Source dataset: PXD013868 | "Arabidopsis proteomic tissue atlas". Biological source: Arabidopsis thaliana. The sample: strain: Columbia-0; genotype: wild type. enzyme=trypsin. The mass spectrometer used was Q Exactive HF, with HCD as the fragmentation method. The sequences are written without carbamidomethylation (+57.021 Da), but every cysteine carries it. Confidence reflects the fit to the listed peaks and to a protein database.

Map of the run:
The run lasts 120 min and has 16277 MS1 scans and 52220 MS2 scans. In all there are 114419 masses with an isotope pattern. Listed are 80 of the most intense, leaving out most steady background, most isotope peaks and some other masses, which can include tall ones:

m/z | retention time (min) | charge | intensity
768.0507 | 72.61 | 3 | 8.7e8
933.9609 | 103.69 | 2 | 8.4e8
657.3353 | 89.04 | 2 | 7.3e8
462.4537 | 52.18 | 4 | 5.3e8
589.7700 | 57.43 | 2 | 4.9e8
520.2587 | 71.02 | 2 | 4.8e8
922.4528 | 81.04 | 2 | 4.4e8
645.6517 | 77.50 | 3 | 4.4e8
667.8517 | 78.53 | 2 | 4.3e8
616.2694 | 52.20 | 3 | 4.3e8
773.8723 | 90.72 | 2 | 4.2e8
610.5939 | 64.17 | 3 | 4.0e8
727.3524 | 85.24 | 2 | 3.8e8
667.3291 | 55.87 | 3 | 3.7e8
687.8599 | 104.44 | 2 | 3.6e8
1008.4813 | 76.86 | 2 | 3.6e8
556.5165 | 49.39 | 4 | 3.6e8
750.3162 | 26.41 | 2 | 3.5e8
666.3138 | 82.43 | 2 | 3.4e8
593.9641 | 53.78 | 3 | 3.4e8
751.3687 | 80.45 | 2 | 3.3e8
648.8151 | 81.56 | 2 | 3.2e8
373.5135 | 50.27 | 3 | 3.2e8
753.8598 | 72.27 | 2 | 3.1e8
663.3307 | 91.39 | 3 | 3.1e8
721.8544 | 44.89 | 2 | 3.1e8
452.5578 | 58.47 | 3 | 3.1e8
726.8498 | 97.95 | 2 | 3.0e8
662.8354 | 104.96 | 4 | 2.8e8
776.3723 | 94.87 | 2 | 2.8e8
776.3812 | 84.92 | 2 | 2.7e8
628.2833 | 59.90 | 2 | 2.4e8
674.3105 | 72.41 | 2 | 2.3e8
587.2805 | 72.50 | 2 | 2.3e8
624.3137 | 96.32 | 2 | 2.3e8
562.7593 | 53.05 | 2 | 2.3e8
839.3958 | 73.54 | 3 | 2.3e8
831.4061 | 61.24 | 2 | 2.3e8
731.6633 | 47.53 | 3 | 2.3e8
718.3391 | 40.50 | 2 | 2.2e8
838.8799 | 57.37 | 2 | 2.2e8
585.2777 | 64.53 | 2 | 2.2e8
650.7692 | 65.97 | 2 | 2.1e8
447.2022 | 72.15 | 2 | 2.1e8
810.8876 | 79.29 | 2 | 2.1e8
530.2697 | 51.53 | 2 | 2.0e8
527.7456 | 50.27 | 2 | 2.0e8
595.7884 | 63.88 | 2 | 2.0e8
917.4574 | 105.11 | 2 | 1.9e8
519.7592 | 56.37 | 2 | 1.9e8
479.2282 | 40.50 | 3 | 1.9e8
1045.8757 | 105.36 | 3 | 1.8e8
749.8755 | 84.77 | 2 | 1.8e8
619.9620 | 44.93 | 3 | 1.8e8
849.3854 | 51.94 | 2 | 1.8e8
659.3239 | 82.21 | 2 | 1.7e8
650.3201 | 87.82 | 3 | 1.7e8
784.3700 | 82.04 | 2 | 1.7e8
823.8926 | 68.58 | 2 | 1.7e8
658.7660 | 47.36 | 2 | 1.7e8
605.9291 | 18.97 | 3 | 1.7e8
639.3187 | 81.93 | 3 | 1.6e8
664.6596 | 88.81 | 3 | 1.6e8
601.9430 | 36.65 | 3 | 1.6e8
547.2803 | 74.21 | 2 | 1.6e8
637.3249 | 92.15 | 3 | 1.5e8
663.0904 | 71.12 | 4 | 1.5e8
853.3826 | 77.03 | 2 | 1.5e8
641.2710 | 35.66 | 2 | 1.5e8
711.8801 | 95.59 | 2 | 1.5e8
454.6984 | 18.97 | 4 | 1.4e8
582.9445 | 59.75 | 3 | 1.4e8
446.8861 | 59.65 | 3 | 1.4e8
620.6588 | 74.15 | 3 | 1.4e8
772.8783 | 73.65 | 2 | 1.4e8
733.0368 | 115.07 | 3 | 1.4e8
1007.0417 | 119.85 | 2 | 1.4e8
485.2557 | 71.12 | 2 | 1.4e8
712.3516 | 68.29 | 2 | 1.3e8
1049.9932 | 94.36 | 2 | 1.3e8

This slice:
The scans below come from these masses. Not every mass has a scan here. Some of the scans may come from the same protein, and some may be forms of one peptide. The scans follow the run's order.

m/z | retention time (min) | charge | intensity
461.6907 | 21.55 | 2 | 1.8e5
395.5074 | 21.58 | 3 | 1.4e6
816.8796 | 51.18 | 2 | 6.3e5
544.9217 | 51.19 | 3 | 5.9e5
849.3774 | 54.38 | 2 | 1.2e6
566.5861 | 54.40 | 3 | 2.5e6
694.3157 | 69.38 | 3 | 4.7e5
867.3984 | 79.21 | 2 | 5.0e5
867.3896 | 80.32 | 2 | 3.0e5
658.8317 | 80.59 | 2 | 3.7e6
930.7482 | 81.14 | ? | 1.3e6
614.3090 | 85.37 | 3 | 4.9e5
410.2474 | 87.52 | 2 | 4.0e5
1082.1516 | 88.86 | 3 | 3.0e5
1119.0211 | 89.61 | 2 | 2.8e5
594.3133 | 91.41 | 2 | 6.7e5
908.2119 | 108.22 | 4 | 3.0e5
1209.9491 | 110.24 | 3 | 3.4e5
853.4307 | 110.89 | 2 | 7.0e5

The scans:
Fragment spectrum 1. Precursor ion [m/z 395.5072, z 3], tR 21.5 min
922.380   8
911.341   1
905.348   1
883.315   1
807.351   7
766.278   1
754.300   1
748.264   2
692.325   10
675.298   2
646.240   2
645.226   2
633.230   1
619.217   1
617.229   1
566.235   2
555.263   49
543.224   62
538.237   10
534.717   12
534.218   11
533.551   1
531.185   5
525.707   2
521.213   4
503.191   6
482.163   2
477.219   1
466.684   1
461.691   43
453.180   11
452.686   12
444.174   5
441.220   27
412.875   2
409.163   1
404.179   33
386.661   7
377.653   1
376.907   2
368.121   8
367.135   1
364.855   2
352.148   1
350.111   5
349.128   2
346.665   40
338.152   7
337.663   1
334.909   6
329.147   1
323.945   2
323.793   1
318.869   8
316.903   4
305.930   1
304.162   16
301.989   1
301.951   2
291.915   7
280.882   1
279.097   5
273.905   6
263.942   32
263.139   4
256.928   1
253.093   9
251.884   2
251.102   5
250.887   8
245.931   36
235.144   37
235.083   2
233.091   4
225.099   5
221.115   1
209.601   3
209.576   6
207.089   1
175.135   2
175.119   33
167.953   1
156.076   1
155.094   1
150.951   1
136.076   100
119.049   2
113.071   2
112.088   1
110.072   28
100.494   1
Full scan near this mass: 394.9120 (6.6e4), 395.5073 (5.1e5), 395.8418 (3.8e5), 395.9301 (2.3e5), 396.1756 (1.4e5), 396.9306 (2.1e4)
Interpreted peaks: {"110.072": "H immonium", "112.088": "R-NH3 immonium", "136.076": "Y immonium", "175.119": "y1", "221.115": "y3(2+)", "225.099": "int. DH-CO", "235.144": "a2", "251.102": "int. YD-CO", "253.093": "int. DH", "263.139": "b2", "279.097": "int. YD", "304.162": "y2", "337.663": "y5-H2O(2+)", "338.152": "y5-NH3(2+)", "346.665": "y5(2+)", "367.135": "int. DHN", "368.121": "int. DDH", "404.179": "y6(2+)", "441.220": "y3", "452.686": "y7-H2O(2+)", "453.180": "y7-NH3(2+)", "461.691": "y7(2+)", "482.163": "int. DDHN", "531.185": "int. YDDH", "534.218": "y8-H2O(2+)", "534.717": "y8-H2O(2+)+i", "538.237": "y4-NH3", "543.224": "y8(2+)", "555.263": "y4", "675.298": "y5-NH3", "692.325": "y5", "807.351": "y6", "905.348": "y7-NH3", "922.380": "y7"}
Assignment: VYDDHNHER (confident)

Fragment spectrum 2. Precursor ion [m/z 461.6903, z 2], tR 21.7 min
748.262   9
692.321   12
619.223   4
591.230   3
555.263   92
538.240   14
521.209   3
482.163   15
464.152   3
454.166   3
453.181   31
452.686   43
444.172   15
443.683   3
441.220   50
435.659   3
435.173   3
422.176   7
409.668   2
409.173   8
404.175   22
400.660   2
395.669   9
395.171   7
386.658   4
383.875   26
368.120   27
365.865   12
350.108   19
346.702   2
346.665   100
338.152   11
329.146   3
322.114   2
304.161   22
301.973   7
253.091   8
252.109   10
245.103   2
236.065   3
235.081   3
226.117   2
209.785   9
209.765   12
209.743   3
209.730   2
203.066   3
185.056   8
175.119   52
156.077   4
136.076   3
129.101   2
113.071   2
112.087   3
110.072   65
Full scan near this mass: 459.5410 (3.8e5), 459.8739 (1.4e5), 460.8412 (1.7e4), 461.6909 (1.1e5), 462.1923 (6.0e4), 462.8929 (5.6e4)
Relative to scan 1, this peptide measures about 262.13 Da lighter. The two peak together, so the shorter may have broken off the longer in the ion source. Recurring here: that scan's y1, y2, y3, y4, y5, y5(2+) and y6(2+).
Interpreted peaks: {"110.072": "H immonium", "112.087": "R-NH3 immonium", "175.119": "y1", "203.066": "a2", "252.109": "int. HN", "253.091": "int. DH", "304.161": "y2", "338.152": "y5-NH3(2+)", "346.665": "y5(2+)", "350.108": "b3-H2O", "368.120": "b3", "395.171": "y6-H2O(2+)", "395.669": "y6-NH3(2+)", "404.175": "y6(2+)", "441.220": "y3", "452.686": "precursor-H2O(2+)", "453.181": "precursor-NH3(2+)", "454.166": "a4", "464.152": "b4-H2O", "482.163": "b4", "538.240": "y4-NH3", "555.263": "y4", "591.230": "a5", "619.223": "b5", "692.321": "y5", "748.262": "b6"}
Assignment: DDHNHER (confident)

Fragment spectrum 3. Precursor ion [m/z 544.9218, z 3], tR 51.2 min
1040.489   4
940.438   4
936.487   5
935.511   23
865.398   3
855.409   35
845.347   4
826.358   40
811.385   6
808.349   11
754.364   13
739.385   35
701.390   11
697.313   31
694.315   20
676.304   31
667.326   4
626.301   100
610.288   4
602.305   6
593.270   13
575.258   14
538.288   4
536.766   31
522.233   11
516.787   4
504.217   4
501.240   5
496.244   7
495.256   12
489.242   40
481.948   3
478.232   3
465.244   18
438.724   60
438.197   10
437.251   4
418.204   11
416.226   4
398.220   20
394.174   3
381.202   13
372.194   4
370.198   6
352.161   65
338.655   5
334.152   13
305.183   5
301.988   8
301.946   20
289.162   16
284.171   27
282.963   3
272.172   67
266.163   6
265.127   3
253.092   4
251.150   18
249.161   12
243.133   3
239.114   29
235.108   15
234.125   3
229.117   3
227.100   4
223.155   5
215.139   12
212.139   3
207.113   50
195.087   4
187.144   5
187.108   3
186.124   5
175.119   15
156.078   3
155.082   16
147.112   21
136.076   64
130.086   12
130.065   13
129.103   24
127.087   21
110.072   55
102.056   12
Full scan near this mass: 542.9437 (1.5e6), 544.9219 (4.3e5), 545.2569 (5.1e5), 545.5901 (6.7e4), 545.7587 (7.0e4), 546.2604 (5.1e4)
Interpreted peaks: {"102.056": "E immonium", "110.072": "H immonium", "129.103": "y1-H2O", "130.086": "y1-NH3", "147.112": "y1", "239.114": "b2", "305.183": "y3", "338.655": "b7-H2O(2+)", "478.232": "y4-NH3", "495.256": "y4", "504.217": "b5-H2O", "522.233": "b5", "575.258": "b6-H2O", "593.270": "b6", "610.288": "y5", "676.304": "b7-H2O", "694.315": "b7", "697.313": "y6", "808.349": "y7-H2O", "826.358": "y7", "1040.489": "y9"}
Assignment: HTPEGATLESDW(kyn)SAK (probable)

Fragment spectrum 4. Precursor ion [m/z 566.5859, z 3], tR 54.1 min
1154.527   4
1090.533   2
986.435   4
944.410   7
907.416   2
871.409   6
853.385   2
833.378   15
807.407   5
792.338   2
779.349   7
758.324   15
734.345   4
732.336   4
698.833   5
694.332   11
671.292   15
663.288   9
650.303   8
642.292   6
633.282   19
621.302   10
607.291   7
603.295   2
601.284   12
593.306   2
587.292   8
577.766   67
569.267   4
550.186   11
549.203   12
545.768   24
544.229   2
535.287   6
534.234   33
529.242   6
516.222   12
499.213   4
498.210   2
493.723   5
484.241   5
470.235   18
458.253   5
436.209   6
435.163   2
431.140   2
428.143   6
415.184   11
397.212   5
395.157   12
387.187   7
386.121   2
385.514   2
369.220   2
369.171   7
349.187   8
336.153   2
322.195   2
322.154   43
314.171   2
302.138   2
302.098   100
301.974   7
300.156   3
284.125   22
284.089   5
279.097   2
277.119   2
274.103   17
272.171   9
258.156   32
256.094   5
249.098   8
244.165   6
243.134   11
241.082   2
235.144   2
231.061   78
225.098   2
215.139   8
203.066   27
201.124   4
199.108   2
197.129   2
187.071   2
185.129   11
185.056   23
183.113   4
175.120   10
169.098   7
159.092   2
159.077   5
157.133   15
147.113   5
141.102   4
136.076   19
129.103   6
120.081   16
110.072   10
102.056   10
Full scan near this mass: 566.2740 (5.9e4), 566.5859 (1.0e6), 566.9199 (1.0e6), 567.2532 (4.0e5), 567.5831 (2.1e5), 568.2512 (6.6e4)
Interpreted peaks: {"102.056": "E immonium", "110.072": "H immonium", "141.102": "int. PA-CO", "157.133": "int. AL-CO", "159.077": "int. DA-CO", "169.098": "int. PA", "175.120": "y1", "183.113": "int. LS-H2O", "185.129": "int. AL", "187.071": "int. DA", "201.124": "int. LS", "203.066": "a2", "215.139": "int. LE-CO", "225.098": "int. SH", "231.061": "b2", "243.134": "int. LE", "258.156": "y2-CH4SO", "274.103": "a3", "284.089": "b3-H2O", "284.125": "int. PAD", "300.156": "int. DAL", "302.098": "b3", "314.171": "int. ALE", "322.154": "y2", "336.153": "y5(2+)", "387.187": "a4", "415.184": "b4", "436.209": "y7(2+)", "470.235": "y4-CH4SO", "484.241": "int. PADLS", "493.723": "y8(2+)", "516.222": "y4-H2O", "529.242": "y9(2+)", "534.234": "y4", "544.229": "b5", "545.768": "y10-CH4SO(2+)", "577.766": "y10(2+)", "607.291": "y5-CH4SO", "621.302": "int. PADLSH", "633.282": "y11-H2O(2+)", "642.292": "y11(2+)", "671.292": "y5", "698.833": "y12(2+)", "734.345": "y13(2+)", "758.324": "y6", "807.407": "y7-CH4SO", "871.409": "y7", "986.435": "y8", "1090.533": "y10-CH4SO", "1154.527": "y10"}
Assignment: DDALEPADLSHPDM(ox)R (confident)
Probable co-eluting peptide: HGSSFFEQEDSVSSR (3+, m/z 566.92): y5 535.287, b6 663.288, y7 779.349, y8 907.416

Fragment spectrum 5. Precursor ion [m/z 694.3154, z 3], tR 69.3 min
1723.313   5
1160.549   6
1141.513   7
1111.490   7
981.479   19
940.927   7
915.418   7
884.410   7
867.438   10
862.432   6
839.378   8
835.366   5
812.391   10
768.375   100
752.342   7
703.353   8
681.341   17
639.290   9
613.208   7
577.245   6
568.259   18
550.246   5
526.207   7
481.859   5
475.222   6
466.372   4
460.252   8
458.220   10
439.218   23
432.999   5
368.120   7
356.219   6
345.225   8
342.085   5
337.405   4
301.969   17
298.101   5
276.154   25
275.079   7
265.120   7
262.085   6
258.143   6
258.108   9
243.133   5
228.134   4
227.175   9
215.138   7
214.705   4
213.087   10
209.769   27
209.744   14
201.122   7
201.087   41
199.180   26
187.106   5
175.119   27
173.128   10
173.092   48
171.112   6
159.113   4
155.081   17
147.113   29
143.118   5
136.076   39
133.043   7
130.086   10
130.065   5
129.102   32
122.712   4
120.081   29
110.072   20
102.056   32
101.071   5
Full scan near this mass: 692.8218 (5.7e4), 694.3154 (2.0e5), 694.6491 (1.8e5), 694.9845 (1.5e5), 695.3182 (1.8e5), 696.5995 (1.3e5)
Interpreted peaks: {"102.056": "E immonium", "110.072": "H immonium", "129.102": "y1-H2O", "130.086": "y1-NH3", "133.043": "C(cam) immonium", "136.076": "Y immonium", "147.113": "y1", "159.113": "int. VS-CO", "173.092": "a2", "173.128": "int. SL-CO", "187.106": "int. VS", "199.180": "int. IL-CO", "201.087": "b2", "201.122": "int. SL", "215.138": "int. LT", "227.175": "int. IL", "243.133": "int. LE", "258.143": "y2-H2O", "262.085": "int. TC", "275.079": "int. CN", "276.154": "y2", "298.101": "b3-H2O", "439.218": "y3", "526.207": "int. N(deam)CHI", "550.246": "y4-H2O", "568.259": "y4", "613.208": "b5", "681.341": "y5", "768.375": "y6", "839.378": "b7", "867.438": "y7", "940.927": "y15(2+)", "981.479": "y8", "1141.513": "y9"}
Assignment: AEN(deam)CHILTCNVSLEYEK (probable)

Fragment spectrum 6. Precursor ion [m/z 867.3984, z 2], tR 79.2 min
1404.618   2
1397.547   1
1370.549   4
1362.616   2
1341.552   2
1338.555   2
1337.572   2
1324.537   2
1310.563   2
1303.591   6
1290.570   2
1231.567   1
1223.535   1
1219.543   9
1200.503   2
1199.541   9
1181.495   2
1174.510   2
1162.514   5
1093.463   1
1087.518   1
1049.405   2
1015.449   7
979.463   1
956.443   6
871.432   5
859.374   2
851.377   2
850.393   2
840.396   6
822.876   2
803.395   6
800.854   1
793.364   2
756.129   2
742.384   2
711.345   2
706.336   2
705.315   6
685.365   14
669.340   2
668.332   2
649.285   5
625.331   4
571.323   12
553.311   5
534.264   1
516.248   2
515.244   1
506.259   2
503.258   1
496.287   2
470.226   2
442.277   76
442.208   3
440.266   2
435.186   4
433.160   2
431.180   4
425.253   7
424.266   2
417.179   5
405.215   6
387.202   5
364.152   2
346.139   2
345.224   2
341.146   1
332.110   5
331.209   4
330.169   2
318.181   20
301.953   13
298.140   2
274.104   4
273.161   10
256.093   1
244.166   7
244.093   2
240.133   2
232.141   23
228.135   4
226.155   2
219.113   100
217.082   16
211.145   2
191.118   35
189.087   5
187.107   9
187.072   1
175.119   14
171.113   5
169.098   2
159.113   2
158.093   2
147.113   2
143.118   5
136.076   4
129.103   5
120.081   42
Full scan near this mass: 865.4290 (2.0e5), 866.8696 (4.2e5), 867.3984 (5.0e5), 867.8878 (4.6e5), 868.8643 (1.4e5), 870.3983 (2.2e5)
Interpreted peaks: {"120.081": "F immonium", "136.076": "Y immonium", "158.093": "y1-NH3", "175.119": "y1", "189.087": "a2", "217.082": "b2", "330.169": "b3", "503.258": "y4", "515.244": "b5", "705.315": "y6", "1015.449": "y8", "1162.514": "y9", "1219.543": "y10", "1290.570": "y11", "1404.618": "y12"}
Assignment: SEINAGFFYSN(deam)AEQR (likely)

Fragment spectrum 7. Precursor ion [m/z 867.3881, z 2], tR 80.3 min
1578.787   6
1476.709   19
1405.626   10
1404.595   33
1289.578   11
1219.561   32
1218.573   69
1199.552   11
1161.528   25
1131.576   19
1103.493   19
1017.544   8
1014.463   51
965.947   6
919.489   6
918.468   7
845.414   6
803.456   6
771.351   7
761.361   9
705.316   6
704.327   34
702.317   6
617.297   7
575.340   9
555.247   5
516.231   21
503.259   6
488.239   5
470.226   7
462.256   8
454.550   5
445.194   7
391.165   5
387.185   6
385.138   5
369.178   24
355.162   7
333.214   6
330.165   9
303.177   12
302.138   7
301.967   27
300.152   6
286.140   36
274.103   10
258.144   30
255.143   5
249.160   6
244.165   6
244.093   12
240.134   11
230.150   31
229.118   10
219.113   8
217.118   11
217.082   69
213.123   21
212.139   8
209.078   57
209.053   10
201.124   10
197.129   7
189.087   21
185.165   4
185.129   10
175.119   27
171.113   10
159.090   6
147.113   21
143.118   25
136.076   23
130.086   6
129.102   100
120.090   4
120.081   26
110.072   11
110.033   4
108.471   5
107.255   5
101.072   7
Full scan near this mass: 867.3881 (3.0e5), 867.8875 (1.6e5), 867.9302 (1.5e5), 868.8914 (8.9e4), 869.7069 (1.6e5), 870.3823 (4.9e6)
Interpreted peaks: {"101.072": "Q immonium", "120.081": "F immonium", "136.076": "Y immonium", "175.119": "y1", "189.087": "a2", "217.082": "b2", "244.093": "int. N(deam)AG", "300.152": "int. IN(deam)A", "303.177": "y2", "330.165": "b3", "445.194": "b4", "503.259": "y4", "516.231": "b5", "555.247": "b6-H2O", "617.297": "y5", "702.317": "b7-H2O", "704.327": "y6", "1014.463": "y8", "1161.528": "y9", "1218.573": "y10", "1289.578": "y11", "1404.595": "y12"}
Assignment: SEIN(deam)AGFFYSNAEQR (confident)

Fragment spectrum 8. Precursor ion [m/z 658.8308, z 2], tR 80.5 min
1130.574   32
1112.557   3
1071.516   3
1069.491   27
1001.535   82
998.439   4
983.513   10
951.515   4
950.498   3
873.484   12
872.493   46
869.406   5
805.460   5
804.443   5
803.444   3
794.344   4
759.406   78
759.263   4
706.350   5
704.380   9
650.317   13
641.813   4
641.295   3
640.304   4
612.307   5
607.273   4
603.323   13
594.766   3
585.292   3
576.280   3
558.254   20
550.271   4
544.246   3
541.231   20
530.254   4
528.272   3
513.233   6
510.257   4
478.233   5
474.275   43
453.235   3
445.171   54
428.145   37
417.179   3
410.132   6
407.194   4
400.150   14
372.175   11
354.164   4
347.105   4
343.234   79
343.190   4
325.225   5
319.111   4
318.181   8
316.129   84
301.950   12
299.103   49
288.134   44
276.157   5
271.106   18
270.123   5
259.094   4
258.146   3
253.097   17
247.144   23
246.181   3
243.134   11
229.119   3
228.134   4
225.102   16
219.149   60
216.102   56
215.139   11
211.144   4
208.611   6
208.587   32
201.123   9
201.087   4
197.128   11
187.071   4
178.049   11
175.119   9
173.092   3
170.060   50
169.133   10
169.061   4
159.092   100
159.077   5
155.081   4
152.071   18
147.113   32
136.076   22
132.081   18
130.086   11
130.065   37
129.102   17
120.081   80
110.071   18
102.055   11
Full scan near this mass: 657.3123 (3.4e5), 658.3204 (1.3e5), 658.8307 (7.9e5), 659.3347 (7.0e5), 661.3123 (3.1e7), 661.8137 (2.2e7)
Interpreted peaks: {"102.055": "E immonium", "129.102": "y1-H2O", "130.086": "y1-NH3", "147.113": "y1", "159.077": "int. GE-CO", "159.092": "W immonium", "169.061": "int. GE-H2O", "169.133": "int. PV-CO", "187.071": "int. GE", "197.128": "int. PV", "215.139": "int. EL-CO", "243.134": "int. EL", "246.181": "y2", "259.094": "int. EE", "288.134": "a2", "316.129": "b2", "325.225": "y3-H2O", "343.234": "y3", "354.164": "int. EEL-H2O", "372.175": "int. EEL", "417.179": "a3", "445.171": "b3", "474.275": "y4", "558.254": "b4", "603.323": "y5", "650.317": "precursor-NH3(2+)", "759.406": "y7", "872.493": "y8", "983.513": "y9-H2O", "1001.535": "y9", "1112.557": "y10-H2O", "1130.574": "y10"}
Assignment: WEELVGEMPVK (confident)

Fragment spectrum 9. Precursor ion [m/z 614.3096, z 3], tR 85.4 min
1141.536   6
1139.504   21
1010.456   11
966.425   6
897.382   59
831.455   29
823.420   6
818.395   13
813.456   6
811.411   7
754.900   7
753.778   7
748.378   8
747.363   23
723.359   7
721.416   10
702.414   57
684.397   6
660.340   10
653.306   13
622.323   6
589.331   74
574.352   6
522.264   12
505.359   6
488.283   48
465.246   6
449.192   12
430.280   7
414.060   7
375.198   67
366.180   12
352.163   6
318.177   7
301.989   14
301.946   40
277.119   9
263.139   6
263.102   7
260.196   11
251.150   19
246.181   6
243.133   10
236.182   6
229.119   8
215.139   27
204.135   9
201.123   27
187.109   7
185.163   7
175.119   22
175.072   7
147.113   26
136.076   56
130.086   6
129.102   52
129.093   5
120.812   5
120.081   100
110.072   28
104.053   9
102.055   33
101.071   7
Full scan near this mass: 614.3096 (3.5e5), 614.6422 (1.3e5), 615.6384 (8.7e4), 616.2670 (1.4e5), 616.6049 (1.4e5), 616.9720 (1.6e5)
Interpreted peaks: {"102.055": "E immonium", "104.053": "M immonium", "110.072": "H immonium", "129.102": "y1-H2O", "130.086": "y1-NH3", "147.113": "y1", "187.109": "y2-NH3", "201.123": "int. DL-CO", "204.135": "y2", "215.139": "int. LT", "229.119": "int. DL", "243.133": "int. LE", "251.150": "b2", "318.177": "y3", "352.163": "int. HDV", "366.180": "b3", "375.198": "y4", "449.192": "b8(2+)", "465.246": "b4", "488.283": "y5", "522.264": "b5", "589.331": "y6", "653.306": "b6", "684.397": "y7-H2O", "702.414": "y7", "813.456": "y8-H2O", "831.455": "y8", "897.382": "b8", "1010.456": "b9", "1139.504": "b10"}
Assignment: IHDVGMEDLELTLGNGK (confident)

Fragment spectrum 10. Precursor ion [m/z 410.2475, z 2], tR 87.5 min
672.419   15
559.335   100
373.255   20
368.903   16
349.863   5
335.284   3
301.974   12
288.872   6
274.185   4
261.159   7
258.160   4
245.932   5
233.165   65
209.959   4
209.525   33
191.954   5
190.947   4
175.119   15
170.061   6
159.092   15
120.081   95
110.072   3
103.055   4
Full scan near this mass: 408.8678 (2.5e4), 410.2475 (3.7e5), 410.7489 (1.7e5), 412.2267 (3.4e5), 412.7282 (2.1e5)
Interpreted peaks: {"120.081": "F immonium", "175.119": "y1", "233.165": "a2", "261.159": "b2", "559.335": "y5", "672.419": "y6"}
Assignment: FIGKQAR (probable)

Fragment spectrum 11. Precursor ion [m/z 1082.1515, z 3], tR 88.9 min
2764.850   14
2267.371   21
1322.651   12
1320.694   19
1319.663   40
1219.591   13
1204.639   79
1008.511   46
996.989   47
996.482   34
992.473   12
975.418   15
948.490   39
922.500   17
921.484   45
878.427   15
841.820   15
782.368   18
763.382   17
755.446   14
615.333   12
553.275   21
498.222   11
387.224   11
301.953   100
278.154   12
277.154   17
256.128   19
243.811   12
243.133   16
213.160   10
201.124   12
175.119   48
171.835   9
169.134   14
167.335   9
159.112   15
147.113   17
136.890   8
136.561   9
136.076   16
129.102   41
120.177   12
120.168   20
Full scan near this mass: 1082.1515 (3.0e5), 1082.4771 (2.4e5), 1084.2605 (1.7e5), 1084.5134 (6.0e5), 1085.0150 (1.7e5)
Interpreted peaks: {"129.102": "y1-H2O", "147.113": "y1", "159.112": "a2", "256.128": "int. SPA", "553.275": "y4", "841.820": "b16(2+)", "921.484": "y8", "1008.511": "y9", "1204.639": "y11", "1319.663": "y12"}
Assignment: SVDGEKEDDNSSSSNMEIDPVSPATVFCVK via the M+1 peak (possible)

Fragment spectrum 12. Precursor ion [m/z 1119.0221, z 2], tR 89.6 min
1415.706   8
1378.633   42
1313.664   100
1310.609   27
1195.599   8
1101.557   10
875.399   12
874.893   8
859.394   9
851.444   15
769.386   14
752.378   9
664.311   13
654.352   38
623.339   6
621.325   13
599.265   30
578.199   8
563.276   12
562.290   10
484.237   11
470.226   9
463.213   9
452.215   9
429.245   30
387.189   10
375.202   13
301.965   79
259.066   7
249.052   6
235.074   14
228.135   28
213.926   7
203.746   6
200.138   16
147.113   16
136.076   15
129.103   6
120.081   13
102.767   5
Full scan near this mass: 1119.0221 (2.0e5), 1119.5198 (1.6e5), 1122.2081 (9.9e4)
Interpreted peaks: {"120.081": "F immonium", "129.103": "y1-H2O", "147.113": "y1", "200.138": "a2", "228.135": "b2", "375.202": "b3", "563.276": "y5", "664.311": "y6", "859.394": "b9", "874.893": "y16(2+)", "875.399": "y16(2+)+i", "1378.633": "y12"}
Assignment: NLFGGPGSEPEDM(ox)ILTDDVSK (probable)

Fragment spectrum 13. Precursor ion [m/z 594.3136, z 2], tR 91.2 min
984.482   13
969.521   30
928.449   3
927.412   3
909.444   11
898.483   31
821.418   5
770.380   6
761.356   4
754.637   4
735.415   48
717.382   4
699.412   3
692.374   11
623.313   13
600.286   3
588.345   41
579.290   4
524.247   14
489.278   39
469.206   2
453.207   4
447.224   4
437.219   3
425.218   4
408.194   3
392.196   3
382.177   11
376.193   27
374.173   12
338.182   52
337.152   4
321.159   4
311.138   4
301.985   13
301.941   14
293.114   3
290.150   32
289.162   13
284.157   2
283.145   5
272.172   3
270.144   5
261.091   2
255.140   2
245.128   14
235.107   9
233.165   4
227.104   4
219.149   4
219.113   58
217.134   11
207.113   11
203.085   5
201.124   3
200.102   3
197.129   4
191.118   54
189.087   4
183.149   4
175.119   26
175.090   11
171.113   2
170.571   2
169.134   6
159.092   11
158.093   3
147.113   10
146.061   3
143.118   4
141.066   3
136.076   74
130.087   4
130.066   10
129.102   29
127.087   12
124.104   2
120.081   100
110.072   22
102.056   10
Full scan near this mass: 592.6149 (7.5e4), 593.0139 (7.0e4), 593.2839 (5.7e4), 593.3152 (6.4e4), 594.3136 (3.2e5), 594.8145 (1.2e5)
Interpreted peaks: {"120.081": "F immonium", "136.076": "Y immonium", "158.093": "y1-NH3", "175.119": "y1", "191.118": "a2", "201.124": "int. LS", "207.113": "int. AY-CO", "219.113": "b2", "235.107": "int. AY", "283.145": "int. YF-CO", "289.162": "y3", "290.150": "b3", "311.138": "int. YF", "376.193": "y4", "382.177": "int. FAY", "425.218": "a4", "453.207": "b4", "489.278": "y5", "588.345": "y6", "600.286": "b5", "735.415": "y7", "898.483": "y8", "969.521": "y9"}
Assignment: AFAYFVLSGGR (confident)

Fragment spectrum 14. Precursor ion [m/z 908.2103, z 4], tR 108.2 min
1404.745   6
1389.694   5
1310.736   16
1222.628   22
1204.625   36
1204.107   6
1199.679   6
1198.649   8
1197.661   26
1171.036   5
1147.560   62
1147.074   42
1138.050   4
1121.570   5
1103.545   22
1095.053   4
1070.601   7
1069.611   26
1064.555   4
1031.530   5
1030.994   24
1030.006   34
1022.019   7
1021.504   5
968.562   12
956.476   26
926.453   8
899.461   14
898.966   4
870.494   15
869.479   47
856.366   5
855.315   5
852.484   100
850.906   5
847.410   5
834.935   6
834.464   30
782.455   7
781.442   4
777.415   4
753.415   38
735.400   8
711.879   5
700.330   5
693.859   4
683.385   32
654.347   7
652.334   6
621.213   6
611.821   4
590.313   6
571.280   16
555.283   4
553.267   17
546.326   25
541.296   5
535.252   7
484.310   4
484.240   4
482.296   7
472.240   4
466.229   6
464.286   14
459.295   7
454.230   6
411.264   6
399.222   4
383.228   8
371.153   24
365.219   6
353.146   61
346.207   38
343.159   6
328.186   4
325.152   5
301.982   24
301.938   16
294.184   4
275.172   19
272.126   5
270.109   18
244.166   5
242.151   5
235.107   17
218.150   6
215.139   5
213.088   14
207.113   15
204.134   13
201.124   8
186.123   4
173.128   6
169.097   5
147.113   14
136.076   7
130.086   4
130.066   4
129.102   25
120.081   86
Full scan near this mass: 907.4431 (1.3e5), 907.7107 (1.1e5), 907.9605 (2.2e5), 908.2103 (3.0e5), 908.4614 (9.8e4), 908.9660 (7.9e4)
Interpreted peaks: {"120.081": "F immonium", "129.102": "y1-H2O", "130.086": "y1-NH3", "147.113": "y1", "169.097": "b2", "173.128": "int. TV-CO", "186.123": "y2-H2O", "201.124": "int. TV", "204.134": "y2", "207.113": "int. SF-CO", "213.088": "int. PD", "215.139": "int. IT", "235.107": "int. SF", "242.151": "int. QL", "270.109": "int. PDG", "272.126": "int. VGD", "275.172": "y3", "346.207": "y4", "365.219": "b4-H2O", "383.228": "b4", "459.295": "y5", "464.286": "b5-H2O", "482.296": "b5", "484.240": "int. PDGTI", "546.326": "y6", "654.347": "b7", "683.385": "y7", "735.400": "b8-H2O", "753.415": "b8", "777.415": "y15(2+)", "782.455": "y8", "834.464": "b9-H2O", "852.484": "b9", "869.479": "y9", "898.966": "y17(2+)", "899.461": "y17(2+)+i", "956.476": "y18(2+)", "968.562": "y10", "1021.504": "y19-NH3(2+)", "1030.006": "y19(2+)", "1064.555": "b11", "1069.611": "y11", "1103.545": "y20(2+)", "1121.570": "b12", "1138.050": "y21-H2O(2+)", "1147.074": "y21(2+)", "1197.661": "y12", "1204.625": "b13-H2O", "1222.628": "b13", "1310.736": "y13", "1404.745": "b15-H2O"}
Assignment: APITVGDVVPDGTISFFDENDQLQTVSVHSIAAGK via the M+2 peak (confident)

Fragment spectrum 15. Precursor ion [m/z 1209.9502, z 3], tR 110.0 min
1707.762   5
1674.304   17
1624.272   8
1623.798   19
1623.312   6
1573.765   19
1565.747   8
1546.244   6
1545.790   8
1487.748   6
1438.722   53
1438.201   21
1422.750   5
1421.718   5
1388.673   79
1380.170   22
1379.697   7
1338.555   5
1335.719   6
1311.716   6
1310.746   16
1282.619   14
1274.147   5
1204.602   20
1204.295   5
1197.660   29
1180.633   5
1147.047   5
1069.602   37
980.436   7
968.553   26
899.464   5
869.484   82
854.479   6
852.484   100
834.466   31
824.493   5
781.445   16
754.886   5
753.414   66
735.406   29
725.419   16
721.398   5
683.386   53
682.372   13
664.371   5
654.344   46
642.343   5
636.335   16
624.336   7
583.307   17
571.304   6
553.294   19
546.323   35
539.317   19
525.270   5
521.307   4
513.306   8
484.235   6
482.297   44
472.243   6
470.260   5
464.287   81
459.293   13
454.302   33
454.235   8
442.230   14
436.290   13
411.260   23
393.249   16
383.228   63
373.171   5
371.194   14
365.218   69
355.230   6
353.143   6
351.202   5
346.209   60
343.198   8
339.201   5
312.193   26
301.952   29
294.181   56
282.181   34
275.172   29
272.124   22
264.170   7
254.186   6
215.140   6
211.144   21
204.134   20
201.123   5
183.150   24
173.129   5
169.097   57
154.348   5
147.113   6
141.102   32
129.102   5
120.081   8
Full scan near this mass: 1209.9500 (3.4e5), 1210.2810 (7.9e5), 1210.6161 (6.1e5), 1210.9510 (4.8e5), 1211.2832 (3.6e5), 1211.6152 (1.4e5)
Interpreted peaks: {"120.081": "F immonium", "129.102": "y1-H2O", "141.102": "a2", "147.113": "y1", "169.097": "b2", "173.129": "int. TV-CO", "183.150": "int. PI-CO", "201.123": "int. TV", "204.134": "y2", "211.144": "int. PI", "215.140": "int. IT", "254.186": "a3", "264.170": "b3-H2O", "272.124": "int. VGD", "275.172": "y3", "282.181": "b3", "294.181": "int. PIT-H2O", "312.193": "int. PIT", "343.198": "int. LQT", "346.209": "y4", "365.218": "b4-H2O", "371.194": "int. VGDV", "373.171": "int. TVGD", "383.228": "b4", "411.260": "int. PITV", "454.302": "a5", "459.293": "y5", "464.287": "b5-H2O", "482.297": "b5", "521.307": "b6-H2O", "539.317": "b6", "546.323": "y6", "583.307": "int. PITVGD", "636.335": "b7-H2O", "654.344": "b7", "683.386": "y7", "725.419": "a8", "735.406": "b8-H2O", "753.414": "b8", "824.493": "a9", "834.466": "b9-H2O", "852.484": "b9", "869.484": "y9", "968.553": "y10", "1069.602": "y11", "1147.047": "y21(2+)", "1180.633": "y12-NH3", "1197.660": "y12", "1310.746": "y13", "1335.719": "b14", "1380.170": "y26-NH3(2+)", "1388.673": "y26(2+)", "1422.750": "b15", "1438.201": "y27(2+)", "1487.748": "y28(2+)", "1573.765": "y30(2+)", "1623.312": "y31(2+)"}
Assignment: APITVGDVVPDGTISFFDENDQLQTVSVHSIAAGK (confident)

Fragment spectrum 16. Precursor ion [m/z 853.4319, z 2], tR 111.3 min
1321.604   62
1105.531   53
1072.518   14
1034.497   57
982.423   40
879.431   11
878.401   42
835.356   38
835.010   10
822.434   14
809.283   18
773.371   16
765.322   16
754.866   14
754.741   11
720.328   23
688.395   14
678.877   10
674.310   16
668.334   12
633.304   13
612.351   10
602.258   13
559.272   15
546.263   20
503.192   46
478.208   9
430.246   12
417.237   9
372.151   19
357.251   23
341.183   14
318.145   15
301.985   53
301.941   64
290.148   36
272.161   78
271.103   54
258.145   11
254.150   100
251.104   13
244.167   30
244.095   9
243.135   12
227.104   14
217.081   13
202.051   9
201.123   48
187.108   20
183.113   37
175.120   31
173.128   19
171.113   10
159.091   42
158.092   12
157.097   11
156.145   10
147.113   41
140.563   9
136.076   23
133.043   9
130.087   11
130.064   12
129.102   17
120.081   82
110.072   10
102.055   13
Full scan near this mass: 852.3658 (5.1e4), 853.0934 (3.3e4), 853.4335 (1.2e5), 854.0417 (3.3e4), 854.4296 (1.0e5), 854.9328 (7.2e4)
Interpreted peaks: {"102.055": "E immonium", "110.072": "H immonium", "129.102": "int. GV-CO", "136.076": "Y immonium", "157.097": "int. GV", "173.128": "a2", "183.113": "b2-H2O", "201.123": "b2", "217.081": "int. SE", "244.167": "a3", "254.150": "b3-H2O", "271.103": "y2", "272.161": "b3", "372.151": "y3", "503.192": "y4", "602.258": "y5", "765.322": "y6", "878.401": "y7", "1034.497": "y9", "1105.531": "y10", "1321.604": "y12"}
Assignment: ISALSEAGVIYVMTHD (confident)

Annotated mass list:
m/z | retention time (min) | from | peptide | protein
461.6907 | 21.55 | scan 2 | DDHNHER | UCR1-1 (or a close relative)
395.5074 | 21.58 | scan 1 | VYDDHNHER | UCR1-1 (or a close relative)
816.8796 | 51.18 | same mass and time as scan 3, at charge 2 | HTPEGATLESDW(kyn)SAK | TKL-1
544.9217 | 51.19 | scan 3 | HTPEGATLESDW(kyn)SAK | TKL-1
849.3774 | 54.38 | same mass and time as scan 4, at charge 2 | DDALEPADLSHPDM(ox)R | VTE3
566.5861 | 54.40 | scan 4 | DDALEPADLSHPDM(ox)R | VTE3
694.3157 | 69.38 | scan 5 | AEN(deam)CHILTCNVSLEYEK | CCT6A (or a close relative)
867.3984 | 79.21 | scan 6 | SEINAGFFYSN(deam)AEQR (uncertain) | CCT6A (or a close relative), if the peptide is right
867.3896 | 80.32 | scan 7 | SEIN(deam)AGFFYSNAEQR | CCT6A (or a close relative)
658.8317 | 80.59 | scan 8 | WEELVGEMPVK | INVD
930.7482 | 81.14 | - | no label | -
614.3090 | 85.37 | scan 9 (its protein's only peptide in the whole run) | IHDVGMEDLELTLGNGK | BZR1 (rests on one peptide)
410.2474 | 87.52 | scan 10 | FIGKQAR | INVD (or a close relative)
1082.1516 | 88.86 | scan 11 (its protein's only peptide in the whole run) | SVDGEKEDDNSSSSNMEIDPVSPATVFCVK via the M+1 peak (uncertain) | MED16, if the peptide is right (rests on one peptide)
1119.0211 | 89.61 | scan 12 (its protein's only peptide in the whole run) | NLFGGPGSEPEDM(ox)ILTDDVSK | MED16 (rests on one peptide)
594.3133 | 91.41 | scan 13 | AFAYFVLSGGR | UCR1-1 (or a close relative)
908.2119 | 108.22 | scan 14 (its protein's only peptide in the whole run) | APITVGDVVPDGTISFFDENDQLQTVSVHSIAAGK via the M+2 peak | PRXIIC (or a close relative) (rests on one peptide)
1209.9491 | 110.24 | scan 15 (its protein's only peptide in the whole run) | APITVGDVVPDGTISFFDENDQLQTVSVHSIAAGK | PRXIIC (or a close relative) (rests on one peptide)
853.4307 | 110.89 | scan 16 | ISALSEAGVIYVMTHD | TKL-1 (or a close relative)

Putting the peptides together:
- Scans 1, 2 and 13: 3 peptides of Cytochrome b-c1 complex subunit Rieske-1, mitochondrial (UCR1-1, Q94JS0). These scans cover residues 92-100 and 110-120 of its 272 residues. Each could also come from a close relative.
- Scans 3 and 16: 2 peptides of Transketolase-1, chloroplastic (TKL-1, Q8RWV0). These scans cover residues 376-390 and 525-540 of its 741 residues. 1 of the peptides could also come from a close relative.
- Scans 5 and 7: 2 peptides of T-complex protein 1 subunit zeta 1 (CCT6A, Q9M888). These scans cover residues 228-259 of its 535 residues. Each could also come from a close relative. Scan 6 may belong here too.
- Scans 8 and 10: 2 peptides of Probable alkaline/neutral invertase D (INVD, F4I2X9). These scans cover residues 394-404 and 483-489 of its 534 residues. 1 of the peptides could also come from a close relative.